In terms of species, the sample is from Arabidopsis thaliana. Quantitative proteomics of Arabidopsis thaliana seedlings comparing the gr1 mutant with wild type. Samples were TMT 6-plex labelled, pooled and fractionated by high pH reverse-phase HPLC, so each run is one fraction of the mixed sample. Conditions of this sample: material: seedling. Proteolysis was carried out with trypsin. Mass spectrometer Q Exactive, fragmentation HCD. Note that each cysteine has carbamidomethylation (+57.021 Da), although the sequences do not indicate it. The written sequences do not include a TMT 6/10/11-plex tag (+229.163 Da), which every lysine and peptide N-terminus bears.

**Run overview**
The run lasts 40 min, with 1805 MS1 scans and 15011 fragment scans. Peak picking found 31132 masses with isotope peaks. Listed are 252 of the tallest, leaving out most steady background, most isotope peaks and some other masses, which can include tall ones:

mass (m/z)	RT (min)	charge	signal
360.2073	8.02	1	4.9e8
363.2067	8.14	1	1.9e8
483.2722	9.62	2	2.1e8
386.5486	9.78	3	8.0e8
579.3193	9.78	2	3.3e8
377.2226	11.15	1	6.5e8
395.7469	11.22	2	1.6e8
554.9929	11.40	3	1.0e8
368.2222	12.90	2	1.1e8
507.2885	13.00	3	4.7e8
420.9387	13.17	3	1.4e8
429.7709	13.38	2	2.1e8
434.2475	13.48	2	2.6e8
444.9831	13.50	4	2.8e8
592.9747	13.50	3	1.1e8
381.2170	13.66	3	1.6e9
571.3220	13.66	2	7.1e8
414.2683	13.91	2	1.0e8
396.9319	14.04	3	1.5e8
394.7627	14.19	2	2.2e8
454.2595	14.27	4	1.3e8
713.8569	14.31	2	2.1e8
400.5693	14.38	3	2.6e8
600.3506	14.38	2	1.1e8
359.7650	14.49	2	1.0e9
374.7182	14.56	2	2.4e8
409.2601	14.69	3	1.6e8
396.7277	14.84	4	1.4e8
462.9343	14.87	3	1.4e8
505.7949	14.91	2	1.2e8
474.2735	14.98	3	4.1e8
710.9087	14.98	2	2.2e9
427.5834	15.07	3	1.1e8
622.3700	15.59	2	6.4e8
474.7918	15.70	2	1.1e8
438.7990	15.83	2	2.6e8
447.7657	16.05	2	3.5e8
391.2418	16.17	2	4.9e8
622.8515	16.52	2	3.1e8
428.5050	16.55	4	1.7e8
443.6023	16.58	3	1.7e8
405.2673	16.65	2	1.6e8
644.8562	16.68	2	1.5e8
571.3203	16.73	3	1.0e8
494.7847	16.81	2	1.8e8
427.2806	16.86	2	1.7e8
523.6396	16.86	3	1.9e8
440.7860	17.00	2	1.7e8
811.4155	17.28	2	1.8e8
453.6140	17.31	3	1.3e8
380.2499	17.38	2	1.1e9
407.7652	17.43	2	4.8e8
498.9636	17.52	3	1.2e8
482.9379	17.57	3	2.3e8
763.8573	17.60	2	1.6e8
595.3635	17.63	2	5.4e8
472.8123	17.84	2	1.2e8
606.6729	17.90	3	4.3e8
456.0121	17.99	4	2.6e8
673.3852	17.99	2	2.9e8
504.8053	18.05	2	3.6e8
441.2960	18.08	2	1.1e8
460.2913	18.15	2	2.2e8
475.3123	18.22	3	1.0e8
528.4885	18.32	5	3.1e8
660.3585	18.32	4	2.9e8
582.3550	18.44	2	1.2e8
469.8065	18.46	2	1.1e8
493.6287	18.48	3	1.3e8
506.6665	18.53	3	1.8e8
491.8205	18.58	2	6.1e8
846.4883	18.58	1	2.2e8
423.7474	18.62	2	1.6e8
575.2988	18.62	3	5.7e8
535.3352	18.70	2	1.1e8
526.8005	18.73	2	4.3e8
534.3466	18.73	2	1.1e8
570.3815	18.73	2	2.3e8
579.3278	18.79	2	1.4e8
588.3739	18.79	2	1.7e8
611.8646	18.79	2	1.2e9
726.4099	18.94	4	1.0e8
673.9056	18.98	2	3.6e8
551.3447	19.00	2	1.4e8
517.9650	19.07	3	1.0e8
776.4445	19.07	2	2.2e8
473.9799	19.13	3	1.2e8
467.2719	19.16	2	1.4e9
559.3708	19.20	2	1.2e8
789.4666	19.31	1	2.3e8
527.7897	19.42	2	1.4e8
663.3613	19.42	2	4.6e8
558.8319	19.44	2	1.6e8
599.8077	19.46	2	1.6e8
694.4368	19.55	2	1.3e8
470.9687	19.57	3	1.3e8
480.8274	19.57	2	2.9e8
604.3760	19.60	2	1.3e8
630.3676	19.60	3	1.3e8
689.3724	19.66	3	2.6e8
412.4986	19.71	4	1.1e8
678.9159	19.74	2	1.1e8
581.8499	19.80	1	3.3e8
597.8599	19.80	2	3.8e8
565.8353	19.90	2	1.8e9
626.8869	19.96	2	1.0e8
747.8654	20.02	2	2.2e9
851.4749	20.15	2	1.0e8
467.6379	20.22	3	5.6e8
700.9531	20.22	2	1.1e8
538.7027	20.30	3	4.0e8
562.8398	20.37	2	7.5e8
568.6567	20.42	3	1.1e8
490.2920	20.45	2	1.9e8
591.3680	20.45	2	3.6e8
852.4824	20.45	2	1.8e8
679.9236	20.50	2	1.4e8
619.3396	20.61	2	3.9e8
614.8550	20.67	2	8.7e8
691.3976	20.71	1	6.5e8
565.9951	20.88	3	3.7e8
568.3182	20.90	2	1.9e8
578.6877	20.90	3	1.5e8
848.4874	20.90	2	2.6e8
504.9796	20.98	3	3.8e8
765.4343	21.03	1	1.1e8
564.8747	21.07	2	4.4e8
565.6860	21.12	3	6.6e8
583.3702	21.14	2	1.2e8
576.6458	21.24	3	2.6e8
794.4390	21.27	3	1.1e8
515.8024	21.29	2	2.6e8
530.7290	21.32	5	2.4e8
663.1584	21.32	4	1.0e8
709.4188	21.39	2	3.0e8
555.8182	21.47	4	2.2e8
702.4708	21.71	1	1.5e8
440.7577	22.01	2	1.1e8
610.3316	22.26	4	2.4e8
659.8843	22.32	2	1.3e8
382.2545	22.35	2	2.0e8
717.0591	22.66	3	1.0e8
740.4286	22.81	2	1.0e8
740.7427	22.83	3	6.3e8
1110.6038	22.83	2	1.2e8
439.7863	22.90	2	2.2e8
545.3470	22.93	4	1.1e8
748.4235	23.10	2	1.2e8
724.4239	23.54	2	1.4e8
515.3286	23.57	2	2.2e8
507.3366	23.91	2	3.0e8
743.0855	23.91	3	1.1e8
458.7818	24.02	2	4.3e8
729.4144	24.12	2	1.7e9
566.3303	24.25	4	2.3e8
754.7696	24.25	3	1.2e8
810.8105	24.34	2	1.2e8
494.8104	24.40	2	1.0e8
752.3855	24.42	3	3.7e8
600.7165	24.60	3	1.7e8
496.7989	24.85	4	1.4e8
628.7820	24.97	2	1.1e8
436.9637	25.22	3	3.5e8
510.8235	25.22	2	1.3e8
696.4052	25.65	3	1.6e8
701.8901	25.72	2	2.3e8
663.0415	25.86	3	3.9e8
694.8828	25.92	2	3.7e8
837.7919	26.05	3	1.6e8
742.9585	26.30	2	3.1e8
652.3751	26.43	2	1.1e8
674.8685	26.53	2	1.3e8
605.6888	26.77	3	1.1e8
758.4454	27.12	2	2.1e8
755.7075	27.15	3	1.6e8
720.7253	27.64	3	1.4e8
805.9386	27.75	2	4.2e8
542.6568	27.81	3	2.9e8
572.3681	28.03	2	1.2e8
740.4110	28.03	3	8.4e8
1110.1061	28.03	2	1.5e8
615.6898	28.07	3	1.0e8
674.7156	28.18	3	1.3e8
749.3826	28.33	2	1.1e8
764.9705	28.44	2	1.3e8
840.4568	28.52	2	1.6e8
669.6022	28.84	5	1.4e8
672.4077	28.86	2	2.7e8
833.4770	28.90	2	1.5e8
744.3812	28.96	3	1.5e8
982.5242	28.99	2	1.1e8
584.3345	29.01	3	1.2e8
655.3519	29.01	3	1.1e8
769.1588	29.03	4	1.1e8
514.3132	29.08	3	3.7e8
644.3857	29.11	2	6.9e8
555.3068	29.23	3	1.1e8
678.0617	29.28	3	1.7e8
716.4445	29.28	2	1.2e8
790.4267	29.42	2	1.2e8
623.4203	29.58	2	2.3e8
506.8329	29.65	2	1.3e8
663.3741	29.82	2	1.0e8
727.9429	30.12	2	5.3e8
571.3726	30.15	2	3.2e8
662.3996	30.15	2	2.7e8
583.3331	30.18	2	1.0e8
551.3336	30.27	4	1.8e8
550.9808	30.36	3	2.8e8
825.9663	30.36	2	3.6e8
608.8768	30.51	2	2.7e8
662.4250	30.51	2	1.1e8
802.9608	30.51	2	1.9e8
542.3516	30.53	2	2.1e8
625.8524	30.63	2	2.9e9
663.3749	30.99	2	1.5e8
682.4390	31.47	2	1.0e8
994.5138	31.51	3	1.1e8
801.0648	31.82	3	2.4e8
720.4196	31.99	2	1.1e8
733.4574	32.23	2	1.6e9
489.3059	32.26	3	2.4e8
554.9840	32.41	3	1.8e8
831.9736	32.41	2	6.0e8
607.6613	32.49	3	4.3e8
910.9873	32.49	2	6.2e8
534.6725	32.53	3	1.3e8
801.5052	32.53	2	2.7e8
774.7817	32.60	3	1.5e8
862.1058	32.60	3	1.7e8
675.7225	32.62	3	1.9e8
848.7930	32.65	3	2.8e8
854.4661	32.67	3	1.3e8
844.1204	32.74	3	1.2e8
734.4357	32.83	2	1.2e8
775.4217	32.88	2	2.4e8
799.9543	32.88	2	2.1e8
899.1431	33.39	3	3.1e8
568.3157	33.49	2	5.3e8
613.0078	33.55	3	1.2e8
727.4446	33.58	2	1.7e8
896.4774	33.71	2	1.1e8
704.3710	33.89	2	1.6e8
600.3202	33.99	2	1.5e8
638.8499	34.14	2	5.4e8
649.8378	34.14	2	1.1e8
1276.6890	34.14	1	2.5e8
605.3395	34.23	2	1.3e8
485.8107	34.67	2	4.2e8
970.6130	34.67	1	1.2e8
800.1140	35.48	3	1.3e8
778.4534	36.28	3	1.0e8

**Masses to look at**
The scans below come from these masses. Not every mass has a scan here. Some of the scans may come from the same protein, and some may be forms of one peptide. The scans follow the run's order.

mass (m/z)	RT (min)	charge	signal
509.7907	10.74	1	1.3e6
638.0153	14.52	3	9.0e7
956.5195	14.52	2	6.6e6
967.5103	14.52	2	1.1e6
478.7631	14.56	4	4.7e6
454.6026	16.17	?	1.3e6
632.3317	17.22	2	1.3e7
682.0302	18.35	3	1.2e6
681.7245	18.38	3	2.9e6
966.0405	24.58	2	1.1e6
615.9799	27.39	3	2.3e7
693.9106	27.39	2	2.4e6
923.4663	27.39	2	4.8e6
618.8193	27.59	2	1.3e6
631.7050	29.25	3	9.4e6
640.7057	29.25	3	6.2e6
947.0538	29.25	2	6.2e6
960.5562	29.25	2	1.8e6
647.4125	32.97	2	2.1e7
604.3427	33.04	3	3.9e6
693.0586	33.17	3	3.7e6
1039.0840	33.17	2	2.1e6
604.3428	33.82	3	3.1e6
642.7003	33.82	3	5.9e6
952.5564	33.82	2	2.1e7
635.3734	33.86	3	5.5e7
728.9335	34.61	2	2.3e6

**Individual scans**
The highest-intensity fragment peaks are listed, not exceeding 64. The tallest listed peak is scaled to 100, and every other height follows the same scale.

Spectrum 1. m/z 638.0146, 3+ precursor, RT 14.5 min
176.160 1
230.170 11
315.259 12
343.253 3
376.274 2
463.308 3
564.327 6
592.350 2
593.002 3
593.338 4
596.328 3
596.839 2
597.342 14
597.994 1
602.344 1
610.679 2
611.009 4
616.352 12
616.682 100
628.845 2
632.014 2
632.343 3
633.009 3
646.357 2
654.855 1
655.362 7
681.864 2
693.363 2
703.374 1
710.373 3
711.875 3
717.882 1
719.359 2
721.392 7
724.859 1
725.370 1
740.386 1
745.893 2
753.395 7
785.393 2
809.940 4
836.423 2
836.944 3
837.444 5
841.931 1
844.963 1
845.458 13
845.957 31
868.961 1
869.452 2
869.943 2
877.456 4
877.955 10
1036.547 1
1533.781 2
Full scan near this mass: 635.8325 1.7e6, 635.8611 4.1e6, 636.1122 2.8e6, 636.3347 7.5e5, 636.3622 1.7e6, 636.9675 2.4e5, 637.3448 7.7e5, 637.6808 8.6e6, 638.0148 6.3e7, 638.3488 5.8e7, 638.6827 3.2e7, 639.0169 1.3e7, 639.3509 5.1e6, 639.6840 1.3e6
Peak identities:
  376.274 y1 +K
  463.308 y2 +S
  592.350 y3 +E
  721.392 y4 +E
  836.423 y5 +D
  597.342 y6²⁺ +K
  654.855 y7²⁺ +D
  711.875 y8²⁺ +N
  785.393 y9²⁺ +M(ox)
  343.253 b1 +I
  719.359 b4 +M(ox)ND
  596.328 b6²⁺ +KD
  725.370 b8²⁺ +EE
  703.374 y4-H2O
  753.395 y9-CH4SO²⁺
  655.362 b4-CH4SO
  315.259 a1
  616.682 precursor-CH4SO³⁺
  632.014 precursor-H2O³⁺
  632.343 precursor-NH3³⁺
  230.170 intact tag
Match: IM(ox)NDKDEESK [very high]
Source protein: Elongation factor Tu, chloroplastic (TUFA, P17745)

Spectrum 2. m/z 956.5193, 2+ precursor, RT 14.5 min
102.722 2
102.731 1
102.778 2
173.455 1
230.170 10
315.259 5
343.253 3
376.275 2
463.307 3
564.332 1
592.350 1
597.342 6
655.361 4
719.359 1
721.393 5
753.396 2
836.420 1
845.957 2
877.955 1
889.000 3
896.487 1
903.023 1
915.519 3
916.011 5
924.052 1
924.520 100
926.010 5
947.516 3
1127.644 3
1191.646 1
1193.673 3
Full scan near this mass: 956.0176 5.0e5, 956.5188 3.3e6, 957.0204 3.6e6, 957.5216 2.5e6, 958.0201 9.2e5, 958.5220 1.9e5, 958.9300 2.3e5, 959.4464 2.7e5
The same neutral mass as scan 1, in a different charge state and at about the same time. The peaks in common include scan 1's b1, b4, y1, y2, y3, y4, y5 and y6²⁺.
Peak identities:
  376.275 y1 +K
  463.307 y2 +S
  592.350 y3 +E
  721.393 y4 +E
  836.420 y5 +D
  1193.673 y6 +K
  597.342 y6²⁺
  343.253 b1 +I
  719.359 b4 +M(ox)ND
  1191.646 b6 +KD
  655.361 b4-CH4SO
  1127.644 b6-CH4SO
  315.259 a1
  924.520 precursor-CH4SO²⁺
  947.516 precursor-H2O²⁺
  230.170 intact tag
Match: IM(ox)NDKDEESK [very high]
Source protein: Elongation factor Tu, chloroplastic (TUFA, P17745)

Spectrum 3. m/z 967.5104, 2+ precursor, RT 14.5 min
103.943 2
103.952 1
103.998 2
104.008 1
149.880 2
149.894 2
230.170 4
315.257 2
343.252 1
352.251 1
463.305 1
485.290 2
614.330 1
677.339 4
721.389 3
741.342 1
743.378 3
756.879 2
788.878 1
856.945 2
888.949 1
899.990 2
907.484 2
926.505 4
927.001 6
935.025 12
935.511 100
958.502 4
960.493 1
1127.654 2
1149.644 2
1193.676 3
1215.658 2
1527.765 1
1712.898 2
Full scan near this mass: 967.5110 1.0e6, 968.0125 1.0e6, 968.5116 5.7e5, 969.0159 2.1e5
Peak identities:
  463.305 y2 +SK
  721.389 y4 +EE
  1193.676 y6 +KD
  343.252 b1 +I
  741.342 b4 +M(ox)ND(na)
  1527.765 y9-CH4SO
  677.339 b4-CH4SO
  315.257 a1
  935.511 precursor-CH4SO²⁺
  958.502 precursor-H2O²⁺
  230.170 intact tag
Match: IM(ox)NDKDEESK with a sodium ion in place of a proton (+21.982 Da) (unlocalised) [low]
Source protein: Elongation factor Tu, chloroplastic (TUFA, P17745), if the peptide is right

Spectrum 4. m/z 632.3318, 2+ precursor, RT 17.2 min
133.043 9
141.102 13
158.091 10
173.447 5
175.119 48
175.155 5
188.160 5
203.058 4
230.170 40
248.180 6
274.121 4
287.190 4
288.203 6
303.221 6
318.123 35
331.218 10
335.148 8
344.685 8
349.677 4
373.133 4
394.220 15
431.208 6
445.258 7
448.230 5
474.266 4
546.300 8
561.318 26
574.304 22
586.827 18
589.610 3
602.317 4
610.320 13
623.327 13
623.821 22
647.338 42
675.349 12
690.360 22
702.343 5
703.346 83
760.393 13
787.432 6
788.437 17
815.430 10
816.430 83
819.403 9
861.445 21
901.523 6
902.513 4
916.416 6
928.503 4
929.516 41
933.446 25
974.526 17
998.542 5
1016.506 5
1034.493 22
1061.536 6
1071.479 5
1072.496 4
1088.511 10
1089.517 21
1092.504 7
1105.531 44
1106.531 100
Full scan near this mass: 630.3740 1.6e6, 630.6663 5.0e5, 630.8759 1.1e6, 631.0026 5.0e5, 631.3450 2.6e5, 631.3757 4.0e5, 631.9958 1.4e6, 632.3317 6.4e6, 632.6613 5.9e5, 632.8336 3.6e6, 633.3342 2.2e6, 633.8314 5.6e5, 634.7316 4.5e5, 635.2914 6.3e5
Peak identities:
  175.119 y1 +R
  335.148 y2 +C
  448.230 y3 +I
  561.318 y4 +L
  690.360 y5 +E
  819.403 y6 +E
  933.446 y7 +N
  331.218 b1 +T
  445.258 b2 +N
  574.304 b3 +E
  703.346 b4 +E
  816.430 b5 +L
  929.516 b6 +I
  158.091 y1-NH3
  318.123 y2-NH3
  431.208 y3-NH3
  916.416 y7-NH3
  303.221 a1
  675.349 a4
  788.437 a5
  901.523 a6
  623.327 precursor-H2O²⁺
  623.821 precursor-NH3²⁺
  274.121 int IC
  373.133 int NEE
  133.043 immonium C(cam)
  230.170 intact tag
Match: TNEELICR [very high]
Source protein: [Fructose-bisphosphate aldolase]-lysine N-methyltransferase, chloroplastic (LSMT-L, Q9XI84)

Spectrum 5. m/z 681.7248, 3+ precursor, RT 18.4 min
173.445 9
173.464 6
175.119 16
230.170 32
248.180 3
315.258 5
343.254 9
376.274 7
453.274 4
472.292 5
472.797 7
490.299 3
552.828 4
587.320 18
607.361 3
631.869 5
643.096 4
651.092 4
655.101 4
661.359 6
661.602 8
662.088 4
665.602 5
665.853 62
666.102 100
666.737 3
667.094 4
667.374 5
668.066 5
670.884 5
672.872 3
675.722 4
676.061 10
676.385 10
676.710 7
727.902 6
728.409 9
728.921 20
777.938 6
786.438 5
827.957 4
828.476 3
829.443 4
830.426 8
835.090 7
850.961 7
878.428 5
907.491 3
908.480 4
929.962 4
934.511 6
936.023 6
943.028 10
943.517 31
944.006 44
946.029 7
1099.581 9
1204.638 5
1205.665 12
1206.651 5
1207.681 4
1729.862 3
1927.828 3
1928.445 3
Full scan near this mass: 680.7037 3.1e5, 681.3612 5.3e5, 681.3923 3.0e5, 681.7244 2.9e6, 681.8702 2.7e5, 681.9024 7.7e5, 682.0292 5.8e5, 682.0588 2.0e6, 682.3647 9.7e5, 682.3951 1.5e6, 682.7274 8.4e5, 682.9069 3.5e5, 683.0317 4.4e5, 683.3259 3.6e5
Peak identities:
  175.119 y1 +R
  490.299 y4 +TLT
  1099.581 y10
  728.921 y11²⁺ +K
  786.438 y12²⁺ +D
  850.961 y13²⁺ +E
  343.254 b1 +I
  472.292 b2 +E
  587.320 b3 +D
  472.797 b4²⁺ +K
  670.884 b8²⁺
  727.902 b9²⁺ +N
  827.957 b11²⁺ +VT
  777.938 y12-NH3²⁺
  315.258 a1
  675.722 precursor-H2O³⁺
  676.061 precursor-NH3³⁺
  230.170 intact tag
  728.409 b9²⁺ 13C
Match: IEDKPGNQNVTLTR [very high]
Source protein: Uncharacterized protein At2g39795, mitochondrial (At2g39795, Q8W487)

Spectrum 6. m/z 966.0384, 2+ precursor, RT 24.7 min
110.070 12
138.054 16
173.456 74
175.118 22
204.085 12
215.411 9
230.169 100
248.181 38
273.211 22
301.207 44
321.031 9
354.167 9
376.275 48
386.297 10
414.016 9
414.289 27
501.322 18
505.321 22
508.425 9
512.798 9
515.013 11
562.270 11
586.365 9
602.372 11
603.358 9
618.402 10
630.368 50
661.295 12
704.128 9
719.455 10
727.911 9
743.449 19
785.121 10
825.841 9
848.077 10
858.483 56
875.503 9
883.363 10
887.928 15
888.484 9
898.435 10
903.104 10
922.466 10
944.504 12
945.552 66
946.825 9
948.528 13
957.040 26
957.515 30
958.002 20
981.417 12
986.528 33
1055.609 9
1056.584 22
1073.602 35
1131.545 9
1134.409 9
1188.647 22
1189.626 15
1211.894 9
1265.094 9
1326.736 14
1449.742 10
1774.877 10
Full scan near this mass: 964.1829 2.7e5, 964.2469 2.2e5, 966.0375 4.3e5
Peak identities:
  376.275 y1 +K
  505.321 y2 +E
  618.402 y3 +L
  719.455 y4 +T
  945.552 y6 +PE
  1073.602 y7 +Q
  1188.647 y8 +D
  301.207 b1 +A
  414.289 b2 +I
  501.322 b3 +S
  630.368 b4 +E
  743.449 b5 +I
  858.483 b6 +D
  986.528 b7 +Q
  1055.609 y7-H2O
  1056.584 y7-NH3
  273.211 a1
  386.297 a2
  602.372 a4
  957.040 precursor-H2O²⁺
  957.515 precursor-NH3²⁺
  230.169 intact tag
Match: AISEIDQPETLEK [very high]
Source protein: Fatty alcohol:caffeoyl-CoA acyltransferase (FACT, Q9FFQ7)

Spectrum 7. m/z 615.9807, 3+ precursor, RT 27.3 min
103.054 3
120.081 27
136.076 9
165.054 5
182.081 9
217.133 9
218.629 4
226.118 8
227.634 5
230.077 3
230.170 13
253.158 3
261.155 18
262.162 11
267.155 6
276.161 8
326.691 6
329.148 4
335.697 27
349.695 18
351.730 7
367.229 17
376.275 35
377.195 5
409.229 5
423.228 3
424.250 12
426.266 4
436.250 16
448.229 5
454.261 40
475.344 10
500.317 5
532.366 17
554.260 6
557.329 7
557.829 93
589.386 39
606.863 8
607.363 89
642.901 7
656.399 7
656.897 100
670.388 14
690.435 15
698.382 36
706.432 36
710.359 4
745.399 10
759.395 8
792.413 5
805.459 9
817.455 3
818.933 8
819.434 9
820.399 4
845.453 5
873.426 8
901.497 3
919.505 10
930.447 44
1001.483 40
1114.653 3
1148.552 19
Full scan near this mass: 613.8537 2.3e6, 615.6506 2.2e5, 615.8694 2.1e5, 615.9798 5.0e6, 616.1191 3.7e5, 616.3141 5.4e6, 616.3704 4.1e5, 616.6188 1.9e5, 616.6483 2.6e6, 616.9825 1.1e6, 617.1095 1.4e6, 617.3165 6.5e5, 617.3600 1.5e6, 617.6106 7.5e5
Peak identities:
  182.081 y1 +Y
  329.148 y2 +F
  554.260 y4 +PQ
  710.359 y5 +R
  873.426 y6 +Y
  930.447 y7 +G
  1001.483 y8 +A
  1148.552 y9 +F
  367.229 b1 +H
  454.261 b2 +S
  227.634 b2²⁺
  276.161 b3²⁺ +P
  698.382 b4 +F
  349.695 b4²⁺
  845.453 b5 +F
  423.228 b5²⁺
  759.395 b11²⁺
  436.250 b2-H2O
  218.629 b2-H2O²⁺
  267.155 b3-H2O²⁺
  426.266 a2
  670.388 a4
  817.455 a5
  377.195 int GYR
  448.229 int AGYR
  120.081 immonium F
  136.076 immonium Y
  230.170 intact tag
Match: HSPFFAGYRPQFY [very high]
Source protein: Elongation factor Tu, chloroplastic (TUFA, P17745)

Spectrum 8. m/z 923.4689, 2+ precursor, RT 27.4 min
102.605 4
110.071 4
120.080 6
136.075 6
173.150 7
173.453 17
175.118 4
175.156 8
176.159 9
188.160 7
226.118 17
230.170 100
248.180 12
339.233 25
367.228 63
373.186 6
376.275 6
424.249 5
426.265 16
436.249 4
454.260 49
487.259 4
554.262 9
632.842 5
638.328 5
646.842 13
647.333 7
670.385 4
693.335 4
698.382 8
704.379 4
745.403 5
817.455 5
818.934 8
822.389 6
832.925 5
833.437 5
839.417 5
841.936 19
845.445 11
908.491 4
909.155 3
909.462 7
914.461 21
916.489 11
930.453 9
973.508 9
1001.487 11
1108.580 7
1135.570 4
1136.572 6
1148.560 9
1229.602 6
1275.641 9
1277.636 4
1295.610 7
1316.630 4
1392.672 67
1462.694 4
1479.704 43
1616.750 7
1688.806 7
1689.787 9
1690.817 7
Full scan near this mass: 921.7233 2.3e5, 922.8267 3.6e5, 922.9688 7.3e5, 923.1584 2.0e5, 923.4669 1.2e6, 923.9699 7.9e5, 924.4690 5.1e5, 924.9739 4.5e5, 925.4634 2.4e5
The same neutral mass as scan 7, in a different charge state and at about the same time. Shared peaks include that scan's b1, b2, b4, b5, y4, y7, y8 and y9.
Peak identities:
  554.262 y4
  930.453 y7 +GYR
  1001.487 y8 +A
  1148.560 y9 +F
  1295.610 y10 +F
  1392.672 y11 +P
  1479.704 y12 +S
  367.228 b1 +H
  454.260 b2 +S
  698.382 b4 +PF
  845.445 b5 +F
  916.489 b6 +A
  973.508 b7 +G
  487.259 b7²⁺
  1136.572 b8 +Y
  646.842 b9²⁺ +R
  832.925 b12²⁺ +PQF
  693.335 y5-NH3
  1462.694 y12-NH3
  436.249 b2-H2O
  1275.641 b9-NH3
  638.328 b9-NH3²⁺
  339.233 a1
  426.265 a2
  670.385 a4
  817.455 a5
  1108.580 a8
  914.461 precursor-H2O²⁺
  226.118 int PQ
  373.186 int PQF
  110.071 immonium H
  120.080 immonium F
  136.075 immonium Y
  230.170 intact tag
Match: HSPFFAGYRPQFY [very high]
Source protein: Elongation factor Tu, chloroplastic (TUFA, P17745)

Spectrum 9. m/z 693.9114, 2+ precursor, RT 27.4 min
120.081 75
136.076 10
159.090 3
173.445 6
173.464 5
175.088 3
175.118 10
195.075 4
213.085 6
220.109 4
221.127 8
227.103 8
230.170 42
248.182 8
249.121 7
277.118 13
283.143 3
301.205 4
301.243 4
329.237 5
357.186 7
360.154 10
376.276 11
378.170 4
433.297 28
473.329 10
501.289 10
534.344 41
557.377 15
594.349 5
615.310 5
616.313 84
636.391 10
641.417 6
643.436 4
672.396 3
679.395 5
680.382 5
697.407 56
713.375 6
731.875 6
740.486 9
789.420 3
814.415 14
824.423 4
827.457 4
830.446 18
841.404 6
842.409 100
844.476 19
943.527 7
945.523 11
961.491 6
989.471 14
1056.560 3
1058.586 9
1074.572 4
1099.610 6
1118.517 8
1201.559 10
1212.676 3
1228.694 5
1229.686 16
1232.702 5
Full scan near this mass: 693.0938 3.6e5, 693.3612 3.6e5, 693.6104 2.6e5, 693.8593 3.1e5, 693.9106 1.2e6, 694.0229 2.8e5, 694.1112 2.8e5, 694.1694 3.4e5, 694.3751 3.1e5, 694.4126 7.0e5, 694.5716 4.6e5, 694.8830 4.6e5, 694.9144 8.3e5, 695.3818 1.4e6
Peak identities:
  175.118 y1 +R
  557.377 y5
  672.396 y6 +D
  501.289 y9²⁺ +ETV
  1058.586 y10 +G
  329.237 b1 +V
  830.446 b6
  943.527 b7 +L
  1099.610 b9 +VG
  697.407 b5-H2O
  301.243 a1
  230.170 intact tag
Match: VGETVDLVGLR [very high]
Source protein: Elongation factor Tu, chloroplastic (TUFA, P17745)

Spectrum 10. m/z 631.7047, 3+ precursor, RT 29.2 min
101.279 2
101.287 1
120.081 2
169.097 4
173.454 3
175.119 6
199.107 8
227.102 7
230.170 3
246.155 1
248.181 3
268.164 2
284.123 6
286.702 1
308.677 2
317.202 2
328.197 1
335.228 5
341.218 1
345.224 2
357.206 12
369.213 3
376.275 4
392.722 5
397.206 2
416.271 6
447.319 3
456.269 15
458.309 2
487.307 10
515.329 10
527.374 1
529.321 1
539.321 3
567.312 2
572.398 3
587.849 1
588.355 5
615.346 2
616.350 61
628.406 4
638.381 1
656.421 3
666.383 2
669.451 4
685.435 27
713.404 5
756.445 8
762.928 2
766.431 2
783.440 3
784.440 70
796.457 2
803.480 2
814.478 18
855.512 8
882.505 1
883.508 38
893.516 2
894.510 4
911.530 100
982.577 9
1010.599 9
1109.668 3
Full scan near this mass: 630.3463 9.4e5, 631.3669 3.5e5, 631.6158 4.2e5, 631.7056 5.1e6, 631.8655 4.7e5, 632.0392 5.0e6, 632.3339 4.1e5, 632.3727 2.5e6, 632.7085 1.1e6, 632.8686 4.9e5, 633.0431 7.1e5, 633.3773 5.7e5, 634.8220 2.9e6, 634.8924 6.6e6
Peak identities:
  175.119 y1 +R
  246.155 y2 +A
  345.224 y3 +V
  458.309 y4 +L
  515.329 y5 +G
  685.435 y7 +GL
  814.478 y8 +E
  911.530 y9 +P
  456.269 y9²⁺
  1010.599 y10 +V
  1109.668 y11 +V
  317.202 b1 +S
  416.271 b2 +V
  487.307 b3 +A
  616.350 b4 +E
  713.404 b5 +P
  784.440 b6 +A
  883.508 b7 +V
  982.577 b8 +V
  328.197 y3-NH3
  893.516 y9-H2O
  894.510 y9-NH3
  766.431 b6-H2O
  588.355 a4
  756.445 a6
  855.512 a7
  169.097 int PA
  199.107 int EP-CO
  227.102 int EP
  268.164 int PAV
  284.123 int PEG
  341.218 int GLGL
  397.206 int VAEP
  567.312 int PEGLGL
  230.170 intact tag
Match: SVAEPAVVPEGLGLVAR [very high]
Source protein: [Fructose-bisphosphate aldolase]-lysine N-methyltransferase, chloroplastic (LSMT-L, Q9XI84)

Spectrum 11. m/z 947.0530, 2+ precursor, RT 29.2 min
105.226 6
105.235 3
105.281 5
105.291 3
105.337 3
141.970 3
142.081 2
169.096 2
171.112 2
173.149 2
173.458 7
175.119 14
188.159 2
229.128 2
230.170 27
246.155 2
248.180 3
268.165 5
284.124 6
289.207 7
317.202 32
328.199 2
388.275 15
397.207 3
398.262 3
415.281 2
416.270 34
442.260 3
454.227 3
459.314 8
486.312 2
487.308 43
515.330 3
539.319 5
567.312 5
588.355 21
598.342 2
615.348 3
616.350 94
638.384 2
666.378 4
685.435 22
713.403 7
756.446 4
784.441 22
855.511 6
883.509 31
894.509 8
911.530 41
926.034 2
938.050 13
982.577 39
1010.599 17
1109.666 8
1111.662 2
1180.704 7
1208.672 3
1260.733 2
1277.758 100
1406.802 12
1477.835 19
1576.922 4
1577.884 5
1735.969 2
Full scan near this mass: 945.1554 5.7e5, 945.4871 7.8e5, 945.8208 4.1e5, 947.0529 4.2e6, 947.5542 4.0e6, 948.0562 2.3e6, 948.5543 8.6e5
The same neutral mass as scan 10, in a different charge state and at about the same time. Shared peaks include that scan's b8, y1, y2, y5, y7, y9, y10 and y11.
Peak identities:
  175.119 y1 +R
  246.155 y2 +A
  515.330 y5 +GLV
  685.435 y7 +GL
  911.530 y9 +PE
  1010.599 y10 +V
  1109.666 y11 +V
  1180.704 y12 +A
  1277.758 y13 +P
  1406.802 y14 +E
  1477.835 y15 +A
  317.202 b1 +S
  416.270 b2 +V
  487.308 b3 +A
  616.350 b4 +E
  713.403 b5 +P
  784.441 b6 +A
  883.509 b7 +V
  982.577 b8 +V
  1208.672 b10 +PE
  229.128 y2-NH3
  328.199 y3-NH3
  894.509 y9-NH3
  1260.733 y13-NH3
  398.262 b2-H2O
  598.342 b4-H2O
  289.207 a1
  388.275 a2
  459.314 a3
  588.355 a4
  756.446 a6
  855.511 a7
  938.050 precursor-H2O²⁺
  169.096 int PA
  171.112 int VA
  268.165 int PAV
  284.124 int PEG
  397.207 int VAEP
  454.227 int PEGLG
  567.312 int PEGLGL
  230.170 intact tag
Match: SVAEPAVVPEGLGLVAR [very high]
Source protein: [Fructose-bisphosphate aldolase]-lysine N-methyltransferase, chloroplastic (LSMT-L, Q9XI84)

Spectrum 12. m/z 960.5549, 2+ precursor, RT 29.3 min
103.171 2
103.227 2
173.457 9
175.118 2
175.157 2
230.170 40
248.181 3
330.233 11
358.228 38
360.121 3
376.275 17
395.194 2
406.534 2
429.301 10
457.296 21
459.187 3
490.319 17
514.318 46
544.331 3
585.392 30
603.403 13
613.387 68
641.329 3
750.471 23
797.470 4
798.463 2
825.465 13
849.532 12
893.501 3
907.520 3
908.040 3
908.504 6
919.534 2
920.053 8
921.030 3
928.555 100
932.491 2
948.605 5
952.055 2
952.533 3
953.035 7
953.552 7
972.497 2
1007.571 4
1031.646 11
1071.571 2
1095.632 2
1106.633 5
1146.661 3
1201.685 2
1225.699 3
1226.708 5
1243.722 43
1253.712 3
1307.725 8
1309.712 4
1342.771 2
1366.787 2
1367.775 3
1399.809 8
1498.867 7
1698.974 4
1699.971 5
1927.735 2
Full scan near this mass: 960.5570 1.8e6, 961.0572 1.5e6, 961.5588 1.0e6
Peak identities:
  376.275 y1 +K
  490.319 y2 +N
  603.403 y3 +L
  750.471 y4 +F
  849.532 y5 +V
  948.605 y6 +V
  1095.632 y7 +M(ox)
  1307.725 y9 +PD
  358.228 b1 +Q
  457.296 b2 +V
  514.318 b3 +G
  613.387 b4 +V
  825.465 b6 +PD
  972.497 b7 +M(ox)
  1071.571 b8 +V
  585.392 y3-H2O
  1031.646 y7-CH4SO
  1243.722 y9-CH4SO
  1399.809 y11-CH4SO
  908.504 b7-CH4SO
  1007.571 b8-CH4SO
  1106.633 b9-CH4SO
  1253.712 b10-CH4SO
  1366.787 b11-CH4SO
  330.233 a1
  429.301 a2
  797.470 a6
  928.555 precursor-CH4SO²⁺
  360.121 int PDM(ox)
  459.187 int VPDM(ox)
  230.170 intact tag
Match: QVGVPDM(ox)VVFLNK [very high]
Source protein: Elongation factor Tu, chloroplastic (TUFA, P17745)

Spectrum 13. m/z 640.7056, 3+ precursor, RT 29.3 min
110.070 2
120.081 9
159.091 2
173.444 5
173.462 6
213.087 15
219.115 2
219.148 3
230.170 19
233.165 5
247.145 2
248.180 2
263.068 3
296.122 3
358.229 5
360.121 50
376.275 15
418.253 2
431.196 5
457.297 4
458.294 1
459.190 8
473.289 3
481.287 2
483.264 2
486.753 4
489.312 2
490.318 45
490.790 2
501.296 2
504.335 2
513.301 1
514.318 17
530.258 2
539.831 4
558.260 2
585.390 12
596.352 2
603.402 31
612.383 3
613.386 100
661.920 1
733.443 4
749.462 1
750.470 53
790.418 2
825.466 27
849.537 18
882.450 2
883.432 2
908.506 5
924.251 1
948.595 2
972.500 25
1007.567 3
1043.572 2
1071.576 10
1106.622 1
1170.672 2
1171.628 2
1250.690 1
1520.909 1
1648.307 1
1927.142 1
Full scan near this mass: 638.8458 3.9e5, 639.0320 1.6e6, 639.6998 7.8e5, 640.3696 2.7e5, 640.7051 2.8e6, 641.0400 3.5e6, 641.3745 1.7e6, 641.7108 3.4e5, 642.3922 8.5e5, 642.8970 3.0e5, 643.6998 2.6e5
Same neutral mass as scan 12, in a different charge state and at about the same time. Recurring here: that scan's b6, b7, b8, y1, y2, y3, y4 and y5.
Peak identities:
  376.275 y1 +K
  490.318 y2 +N
  603.402 y3 +L
  750.470 y4 +F
  849.537 y5 +V
  358.229 b1 +Q
  457.297 b2 +V
  514.318 b3 +G
  613.386 b4 +V
  825.466 b6 +PD
  972.500 b7 +M(ox)
  1071.576 b8 +V
  473.289 y2-NH3
  585.390 y3-H2O
  733.443 y4-NH3
  908.506 b7-CH4SO
  1007.567 b8-CH4SO
  1043.572 a8
  213.087 int PD
  219.148 int VF-CO
  247.145 int VF
  263.068 int DM(ox)
  360.121 int PDM(ox)
  459.190 int VPDM(ox)
  558.260 int PDM(ox)VV
  120.081 immonium F
  230.170 intact tag
Match: QVGVPDM(ox)VVFLNK [very high]
Source protein: Elongation factor Tu, chloroplastic (TUFA, P17745)

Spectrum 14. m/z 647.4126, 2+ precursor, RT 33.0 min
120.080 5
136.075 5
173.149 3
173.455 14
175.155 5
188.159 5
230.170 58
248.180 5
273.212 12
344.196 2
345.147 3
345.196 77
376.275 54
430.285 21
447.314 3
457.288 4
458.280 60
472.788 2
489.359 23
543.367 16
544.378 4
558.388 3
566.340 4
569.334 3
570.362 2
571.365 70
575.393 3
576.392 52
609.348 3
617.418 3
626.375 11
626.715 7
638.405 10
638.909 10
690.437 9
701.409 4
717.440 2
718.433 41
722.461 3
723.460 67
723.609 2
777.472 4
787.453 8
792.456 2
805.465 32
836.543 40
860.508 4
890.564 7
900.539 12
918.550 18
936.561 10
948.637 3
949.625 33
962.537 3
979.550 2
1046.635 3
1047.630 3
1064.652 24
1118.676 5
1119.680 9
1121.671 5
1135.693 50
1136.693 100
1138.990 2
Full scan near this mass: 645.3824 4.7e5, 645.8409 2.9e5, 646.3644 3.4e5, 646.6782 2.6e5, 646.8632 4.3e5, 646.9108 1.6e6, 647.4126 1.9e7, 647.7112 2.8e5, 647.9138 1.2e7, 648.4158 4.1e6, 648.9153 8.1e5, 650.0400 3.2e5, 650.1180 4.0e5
Peak identities:
  376.275 y1 +K
  489.359 y2 +L
  576.392 y3 +S
  723.460 y4 +F
  836.543 y5 +L
  949.625 y6 +L
  345.196 b1 +D
  458.280 b2 +L
  571.365 b3 +L
  718.433 b4 +F
  805.465 b5 +S
  918.550 b6 +L
  787.453 b5-H2O
  900.539 b6-H2O
  430.285 a2
  543.367 a3
  690.437 a4
  777.472 a5
  638.405 precursor-H2O²⁺
  120.080 immonium F
  230.170 intact tag
  638.909 precursor-H2O²⁺ 13C
Match: DLLFSLK [very high]
Source protein: [Fructose-bisphosphate aldolase]-lysine N-methyltransferase, chloroplastic (LSMT-L, Q9XI84)

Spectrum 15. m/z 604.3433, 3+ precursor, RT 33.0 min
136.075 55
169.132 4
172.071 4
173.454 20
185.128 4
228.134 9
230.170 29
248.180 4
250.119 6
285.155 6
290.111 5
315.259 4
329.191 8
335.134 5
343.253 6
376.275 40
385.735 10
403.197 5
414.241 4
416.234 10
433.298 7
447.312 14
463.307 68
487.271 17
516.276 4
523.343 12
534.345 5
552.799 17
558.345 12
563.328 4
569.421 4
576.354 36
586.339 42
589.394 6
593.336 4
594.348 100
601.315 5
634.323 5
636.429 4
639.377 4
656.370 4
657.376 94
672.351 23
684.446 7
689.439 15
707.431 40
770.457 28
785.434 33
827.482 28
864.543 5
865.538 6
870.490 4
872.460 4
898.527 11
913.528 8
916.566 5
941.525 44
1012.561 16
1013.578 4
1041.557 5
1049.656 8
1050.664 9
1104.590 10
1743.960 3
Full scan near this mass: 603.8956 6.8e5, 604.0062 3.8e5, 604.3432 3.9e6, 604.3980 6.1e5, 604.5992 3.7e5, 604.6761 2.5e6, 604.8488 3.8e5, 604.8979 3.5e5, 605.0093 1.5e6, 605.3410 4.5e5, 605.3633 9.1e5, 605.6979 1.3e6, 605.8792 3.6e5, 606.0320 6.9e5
Peak identities:
  376.275 y1 +K
  463.307 y2 +S
  594.348 y3 +M
  707.431 y4 +L
  870.490 y5 +Y
  1041.557 y7 +GN
  416.234 b2 +AN(deam)
  487.271 b3 +A
  586.339 b4 +V
  657.376 b5 +A
  770.457 b6 +L
  827.482 b7 +G
  941.525 b8 +N
  1104.590 b9 +Y
  558.345 a4
  913.528 a8
  172.071 int GN
  185.128 int AL
  285.155 int LGN
  335.134 int GNY
  136.075 immonium Y
  230.170 intact tag
Match: AN(deam)AVALGNYLMSK [very high]
Source protein: Serine hydroxymethyltransferase 4 (SHM4, O23254)

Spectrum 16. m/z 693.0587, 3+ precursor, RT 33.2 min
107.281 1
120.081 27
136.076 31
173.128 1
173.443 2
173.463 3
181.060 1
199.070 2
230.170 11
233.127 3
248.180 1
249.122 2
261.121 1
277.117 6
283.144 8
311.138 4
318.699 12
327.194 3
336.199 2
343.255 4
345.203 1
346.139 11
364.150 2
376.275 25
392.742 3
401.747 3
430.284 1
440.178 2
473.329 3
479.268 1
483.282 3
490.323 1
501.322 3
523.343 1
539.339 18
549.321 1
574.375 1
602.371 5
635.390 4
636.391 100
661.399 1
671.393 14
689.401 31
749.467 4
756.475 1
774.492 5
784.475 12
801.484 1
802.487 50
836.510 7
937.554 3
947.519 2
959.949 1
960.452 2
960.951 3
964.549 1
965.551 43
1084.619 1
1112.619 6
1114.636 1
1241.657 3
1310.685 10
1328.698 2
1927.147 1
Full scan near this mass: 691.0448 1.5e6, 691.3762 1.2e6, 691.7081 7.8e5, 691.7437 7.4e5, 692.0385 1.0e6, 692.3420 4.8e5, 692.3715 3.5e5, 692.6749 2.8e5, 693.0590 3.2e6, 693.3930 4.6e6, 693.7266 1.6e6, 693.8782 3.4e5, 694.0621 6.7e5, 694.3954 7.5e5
Peak identities:
  376.275 y1 +K
  539.339 y2 +Y
  636.391 y3 +P
  318.699 y3²⁺
  749.467 y4 +L
  836.510 y5 +S
  483.282 y6²⁺ +E
  343.255 b1 +I
  430.284 b2 +S
  501.322 b3 +A
  602.371 b4 +T
  689.401 b5 +S
  802.487 b6 +I
  965.551 b7 +Y
  1112.619 b8 +F
  1241.657 b9 +E
  1328.698 b10 +S
  671.393 b5-H2O
  784.475 b6-H2O
  1310.685 b10-H2O
  473.329 a3
  574.375 a4
  774.492 a6
  937.554 a7
  1084.619 a8
  233.127 int PY-CO
  249.122 int FE-CO
  261.121 int PY
  277.117 int FE
  283.144 int YF-CO
  311.138 int YF
  346.139 int FES-H2O
  364.150 int FES
  440.178 int YFE
  120.081 immonium F
  136.076 immonium Y
  230.170 intact tag
Match: ISATSIYFESLPYK [very high]
Source protein: Serine hydroxymethyltransferase 4 (SHM4, O23254)

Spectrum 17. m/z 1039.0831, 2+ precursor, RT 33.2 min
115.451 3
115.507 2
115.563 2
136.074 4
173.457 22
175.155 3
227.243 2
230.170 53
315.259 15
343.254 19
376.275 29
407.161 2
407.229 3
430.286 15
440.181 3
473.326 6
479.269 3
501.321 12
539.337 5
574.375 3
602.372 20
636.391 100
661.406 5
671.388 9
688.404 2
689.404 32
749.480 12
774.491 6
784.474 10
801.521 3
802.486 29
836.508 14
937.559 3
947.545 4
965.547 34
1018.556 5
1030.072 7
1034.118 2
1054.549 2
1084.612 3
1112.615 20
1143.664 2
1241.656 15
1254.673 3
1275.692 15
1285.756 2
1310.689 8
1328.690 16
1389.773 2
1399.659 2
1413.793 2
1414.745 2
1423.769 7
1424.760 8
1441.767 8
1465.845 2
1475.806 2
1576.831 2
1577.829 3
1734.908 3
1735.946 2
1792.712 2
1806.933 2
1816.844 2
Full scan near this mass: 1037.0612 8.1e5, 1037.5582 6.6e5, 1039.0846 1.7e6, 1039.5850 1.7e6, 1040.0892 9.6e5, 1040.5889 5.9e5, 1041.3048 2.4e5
The same neutral mass as scan 16, in a different charge state and at about the same time. Shared peaks include that scan's b8, b9, b10, y1, y2, y3, y4 and y5.
Peak identities:
  376.275 y1 +K
  539.337 y2 +Y
  636.391 y3 +P
  749.480 y4 +L
  836.508 y5 +S
  1275.692 y8 +YFE
  1475.806 y10 +SI
  1576.831 y11 +T
  1734.908 y13 +SA
  343.254 b1 +I
  430.286 b2 +S
  501.321 b3 +A
  602.372 b4 +T
  689.404 b5 +S
  802.486 b6 +I
  965.547 b7 +Y
  1112.615 b8 +F
  1241.656 b9 +E
  1328.690 b10 +S
  1441.767 b11 +L
  671.388 b5-H2O
  784.474 b6-H2O
  947.545 b7-H2O
  1310.689 b10-H2O
  1423.769 b11-H2O
  315.259 a1
  473.326 a3
  574.375 a4
  661.406 a5
  774.491 a6
  937.559 a7
  1030.072 precursor-H2O²⁺
  440.181 int YFE
  136.074 immonium Y
  230.170 intact tag
  1577.829 y11 13C
Match: ISATSIYFESLPYK [very high]
Source protein: Serine hydroxymethyltransferase 4 (SHM4, O23254)

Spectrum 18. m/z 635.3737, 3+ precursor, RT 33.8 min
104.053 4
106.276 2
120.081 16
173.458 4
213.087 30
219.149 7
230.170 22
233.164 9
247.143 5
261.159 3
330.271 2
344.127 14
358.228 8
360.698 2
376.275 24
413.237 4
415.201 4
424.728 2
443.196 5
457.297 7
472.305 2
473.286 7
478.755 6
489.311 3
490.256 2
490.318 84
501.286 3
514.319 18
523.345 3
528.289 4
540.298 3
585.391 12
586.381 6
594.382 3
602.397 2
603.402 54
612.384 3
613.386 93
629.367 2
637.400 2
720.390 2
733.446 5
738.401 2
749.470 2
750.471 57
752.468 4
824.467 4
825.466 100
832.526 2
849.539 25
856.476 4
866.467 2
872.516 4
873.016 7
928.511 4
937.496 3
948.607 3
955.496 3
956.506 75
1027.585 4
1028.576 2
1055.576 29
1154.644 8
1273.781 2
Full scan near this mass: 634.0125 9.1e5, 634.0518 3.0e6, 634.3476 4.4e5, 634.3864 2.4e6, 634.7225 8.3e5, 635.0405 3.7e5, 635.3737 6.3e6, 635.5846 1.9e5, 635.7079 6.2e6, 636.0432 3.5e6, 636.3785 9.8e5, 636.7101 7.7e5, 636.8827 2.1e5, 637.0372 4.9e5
Compared with scan 13, the neutral mass is about 16.00 Da lighter. Recurring here: that scan's b3, b4, b6, y1, y2, y3, y4 and y5. Moved by the same mass: scan 13's b7 to 956.506, b8 to 1055.576.
Peak identities:
  376.275 y1 +K
  490.318 y2 +N
  603.402 y3 +L
  750.471 y4 +F
  849.539 y5 +V
  948.607 y6 +V
  358.228 b1 +Q
  457.297 b2 +V
  514.319 b3 +G
  613.386 b4 +V
  825.466 b6 +PD
  956.506 b7 +M
  1055.576 b8 +V
  1154.644 b9 +V
  472.305 y2-H2O
  585.391 y3-H2O
  586.381 y3-NH3
  733.446 y4-NH3
  928.511 a7
  1027.585 a8
  629.367 precursor-H2O³⁺
  213.087 int PD
  219.149 int VF-CO
  233.164 int FL-CO
  247.143 int VF
  261.159 int FL
  344.127 int PDM
  443.196 int VPDM
  104.053 immonium M
  120.081 immonium F
  230.170 intact tag
Match: QVGVPDMVVFLNK [very high]
Source protein: Elongation factor Tu, chloroplastic (TUFA, P17745)

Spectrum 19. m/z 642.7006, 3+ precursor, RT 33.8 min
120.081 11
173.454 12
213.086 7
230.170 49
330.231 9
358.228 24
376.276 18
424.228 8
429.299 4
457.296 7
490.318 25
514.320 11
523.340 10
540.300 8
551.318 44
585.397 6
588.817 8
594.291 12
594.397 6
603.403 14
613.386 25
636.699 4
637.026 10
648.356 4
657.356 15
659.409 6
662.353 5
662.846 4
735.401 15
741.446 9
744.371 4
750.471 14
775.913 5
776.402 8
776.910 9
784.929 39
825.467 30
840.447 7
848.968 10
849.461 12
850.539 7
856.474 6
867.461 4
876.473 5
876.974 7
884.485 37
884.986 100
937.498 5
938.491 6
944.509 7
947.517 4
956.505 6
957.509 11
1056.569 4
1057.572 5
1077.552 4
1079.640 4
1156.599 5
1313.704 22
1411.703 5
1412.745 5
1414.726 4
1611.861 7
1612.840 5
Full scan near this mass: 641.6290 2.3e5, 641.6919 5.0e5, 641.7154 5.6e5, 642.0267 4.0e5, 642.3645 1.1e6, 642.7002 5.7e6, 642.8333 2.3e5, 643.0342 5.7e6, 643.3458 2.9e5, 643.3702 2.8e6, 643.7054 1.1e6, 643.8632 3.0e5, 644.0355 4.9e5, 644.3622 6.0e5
Peak identities: no ion series assigned
Match: unassigned

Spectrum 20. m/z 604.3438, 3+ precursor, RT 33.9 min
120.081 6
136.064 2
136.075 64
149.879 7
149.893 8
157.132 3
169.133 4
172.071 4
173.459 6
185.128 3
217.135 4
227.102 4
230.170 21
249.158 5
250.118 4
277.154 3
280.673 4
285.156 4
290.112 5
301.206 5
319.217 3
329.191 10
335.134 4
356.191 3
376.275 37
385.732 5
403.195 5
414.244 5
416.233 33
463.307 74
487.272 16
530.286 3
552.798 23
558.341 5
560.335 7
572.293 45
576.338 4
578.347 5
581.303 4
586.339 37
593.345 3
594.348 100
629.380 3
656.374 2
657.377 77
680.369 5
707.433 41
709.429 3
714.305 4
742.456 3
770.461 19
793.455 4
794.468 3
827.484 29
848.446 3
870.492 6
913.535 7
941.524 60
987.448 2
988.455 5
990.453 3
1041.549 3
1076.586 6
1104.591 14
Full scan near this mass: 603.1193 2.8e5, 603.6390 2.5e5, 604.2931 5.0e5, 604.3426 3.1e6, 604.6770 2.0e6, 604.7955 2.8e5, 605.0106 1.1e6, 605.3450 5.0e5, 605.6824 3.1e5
The same precursor as scan 15. The peaks in common include scan 15's b8, b9, y1, y2, y3, y4, y5 and y7.
Peak identities:
  376.275 y1 +K
  463.307 y2 +S
  594.348 y3 +M
  707.433 y4 +L
  870.492 y5 +Y
  1041.549 y7 +GN
  301.206 b1 +A
  416.233 b2 +N(deam)
  487.272 b3 +A
  586.339 b4 +V
  657.377 b5 +A
  770.461 b6 +L
  827.484 b7 +G
  941.524 b8 +N
  1104.591 b9 +Y
  576.338 y3-H2O
  558.341 a4
  629.380 a5
  913.535 a8
  1076.586 a9
  157.132 int AL-CO
  172.071 int GN
  185.128 int AL
  249.158 int YL-CO
  277.154 int YL
  285.156 int LGN
  335.134 int GNY
  356.191 int ALGN
  136.075 immonium Y
  230.170 intact tag
Match: AN(deam)AVALGNYLMSK [very high]
Source protein: Serine hydroxymethyltransferase 4 (SHM4, O23254)

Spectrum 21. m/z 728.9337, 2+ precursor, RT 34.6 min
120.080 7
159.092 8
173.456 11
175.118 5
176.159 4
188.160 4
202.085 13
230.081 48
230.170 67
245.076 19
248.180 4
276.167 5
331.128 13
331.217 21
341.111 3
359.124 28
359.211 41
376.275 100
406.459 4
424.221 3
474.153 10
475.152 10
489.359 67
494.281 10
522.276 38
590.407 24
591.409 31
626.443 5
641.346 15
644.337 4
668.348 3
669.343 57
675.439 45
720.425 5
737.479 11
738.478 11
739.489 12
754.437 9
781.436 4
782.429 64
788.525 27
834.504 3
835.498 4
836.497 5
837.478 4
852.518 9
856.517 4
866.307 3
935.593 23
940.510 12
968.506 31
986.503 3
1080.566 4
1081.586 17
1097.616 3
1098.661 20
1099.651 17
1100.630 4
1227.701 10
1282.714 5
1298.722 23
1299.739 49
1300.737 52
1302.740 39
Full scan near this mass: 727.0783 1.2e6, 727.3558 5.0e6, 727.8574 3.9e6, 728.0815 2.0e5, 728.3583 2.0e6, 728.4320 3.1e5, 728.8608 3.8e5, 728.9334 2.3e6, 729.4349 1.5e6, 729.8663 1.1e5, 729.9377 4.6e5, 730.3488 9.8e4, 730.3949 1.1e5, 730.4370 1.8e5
Peak identities:
  376.275 y1 +K
  489.359 y2 +L
  675.439 y3 +W
  788.525 y4 +L
  935.593 y5 +F
  1098.661 y6 +Y
  359.211 b1 +E
  522.276 b2 +Y
  669.343 b3 +F
  782.429 b4 +L
  968.506 b5 +W
  1081.586 b6 +L
  331.217 a1
  494.281 a2
  641.346 a3
  754.437 a4
  940.510 a5
  720.425 precursor-NH3²⁺
  424.221 int YFL
  120.080 immonium F
  159.092 immonium W
  230.170 intact tag
Match: EYFLWLK [very high]
Source protein: Uncharacterized protein At2g39795, mitochondrial (At2g39795, Q8W487)

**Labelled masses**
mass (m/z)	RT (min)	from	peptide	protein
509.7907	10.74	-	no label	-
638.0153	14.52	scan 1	IM(ox)NDKDEESK	TUFA
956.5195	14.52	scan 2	IM(ox)NDKDEESK	TUFA
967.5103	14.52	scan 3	IM(ox)NDKDEESK plus a sodium ion in place of a proton (+21.982 Da), site not determined (only a guess)	TUFA, if the peptide is right
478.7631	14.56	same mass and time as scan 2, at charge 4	IM(ox)NDKDEESK	TUFA
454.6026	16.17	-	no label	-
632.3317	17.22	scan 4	TNEELICR	LSMT-L
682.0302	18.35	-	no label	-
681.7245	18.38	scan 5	IEDKPGNQNVTLTR	At2g39795
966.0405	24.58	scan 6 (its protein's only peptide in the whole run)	AISEIDQPETLEK	FACT (rests on one peptide)
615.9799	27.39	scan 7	HSPFFAGYRPQFY	TUFA
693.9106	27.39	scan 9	VGETVDLVGLR	TUFA
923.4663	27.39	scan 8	HSPFFAGYRPQFY	TUFA
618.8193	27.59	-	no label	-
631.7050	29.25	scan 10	SVAEPAVVPEGLGLVAR	LSMT-L
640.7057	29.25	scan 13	QVGVPDM(ox)VVFLNK	TUFA
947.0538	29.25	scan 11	SVAEPAVVPEGLGLVAR	LSMT-L
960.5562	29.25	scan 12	QVGVPDM(ox)VVFLNK	TUFA
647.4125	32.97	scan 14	DLLFSLK	LSMT-L
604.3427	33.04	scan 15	AN(deam)AVALGNYLMSK	SHM4
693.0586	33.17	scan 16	ISATSIYFESLPYK	SHM4
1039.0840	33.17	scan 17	ISATSIYFESLPYK	SHM4
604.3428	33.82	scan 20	AN(deam)AVALGNYLMSK	SHM4
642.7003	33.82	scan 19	no label	-
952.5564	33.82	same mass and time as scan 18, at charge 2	QVGVPDMVVFLNK	TUFA
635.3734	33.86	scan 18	QVGVPDMVVFLNK	TUFA
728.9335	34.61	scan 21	EYFLWLK	At2g39795

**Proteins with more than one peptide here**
- Scans 1, 2, 7, 8, 9, 12, 13 and 18: 4 peptides of Elongation factor Tu, chloroplastic (TUFA, P17745). These scans cover residues 192-204, 316-326, 397-409 and 422-431 of its 476 residues. Scan 3 may belong here too.
- Scans 4, 10, 11 and 14: 3 peptides of [Fructose-bisphosphate aldolase]-lysine N-methyltransferase, chloroplastic (LSMT-L, Q9XI84). These scans cover residues 66-82, 260-266 and 385-392 of its 482 residues.
- Scans 5 and 21: 2 peptides of Uncharacterized protein At2g39795, mitochondrial (At2g39795, Q8W487). These scans cover residues 97-110 and 236-242 of its 250 residues.
- Scans 15, 16, 17 and 20: 2 peptides of Serine hydroxymethyltransferase 4 (SHM4, O23254). These scans cover residues 147-160 and 320-332 of its 471 residues.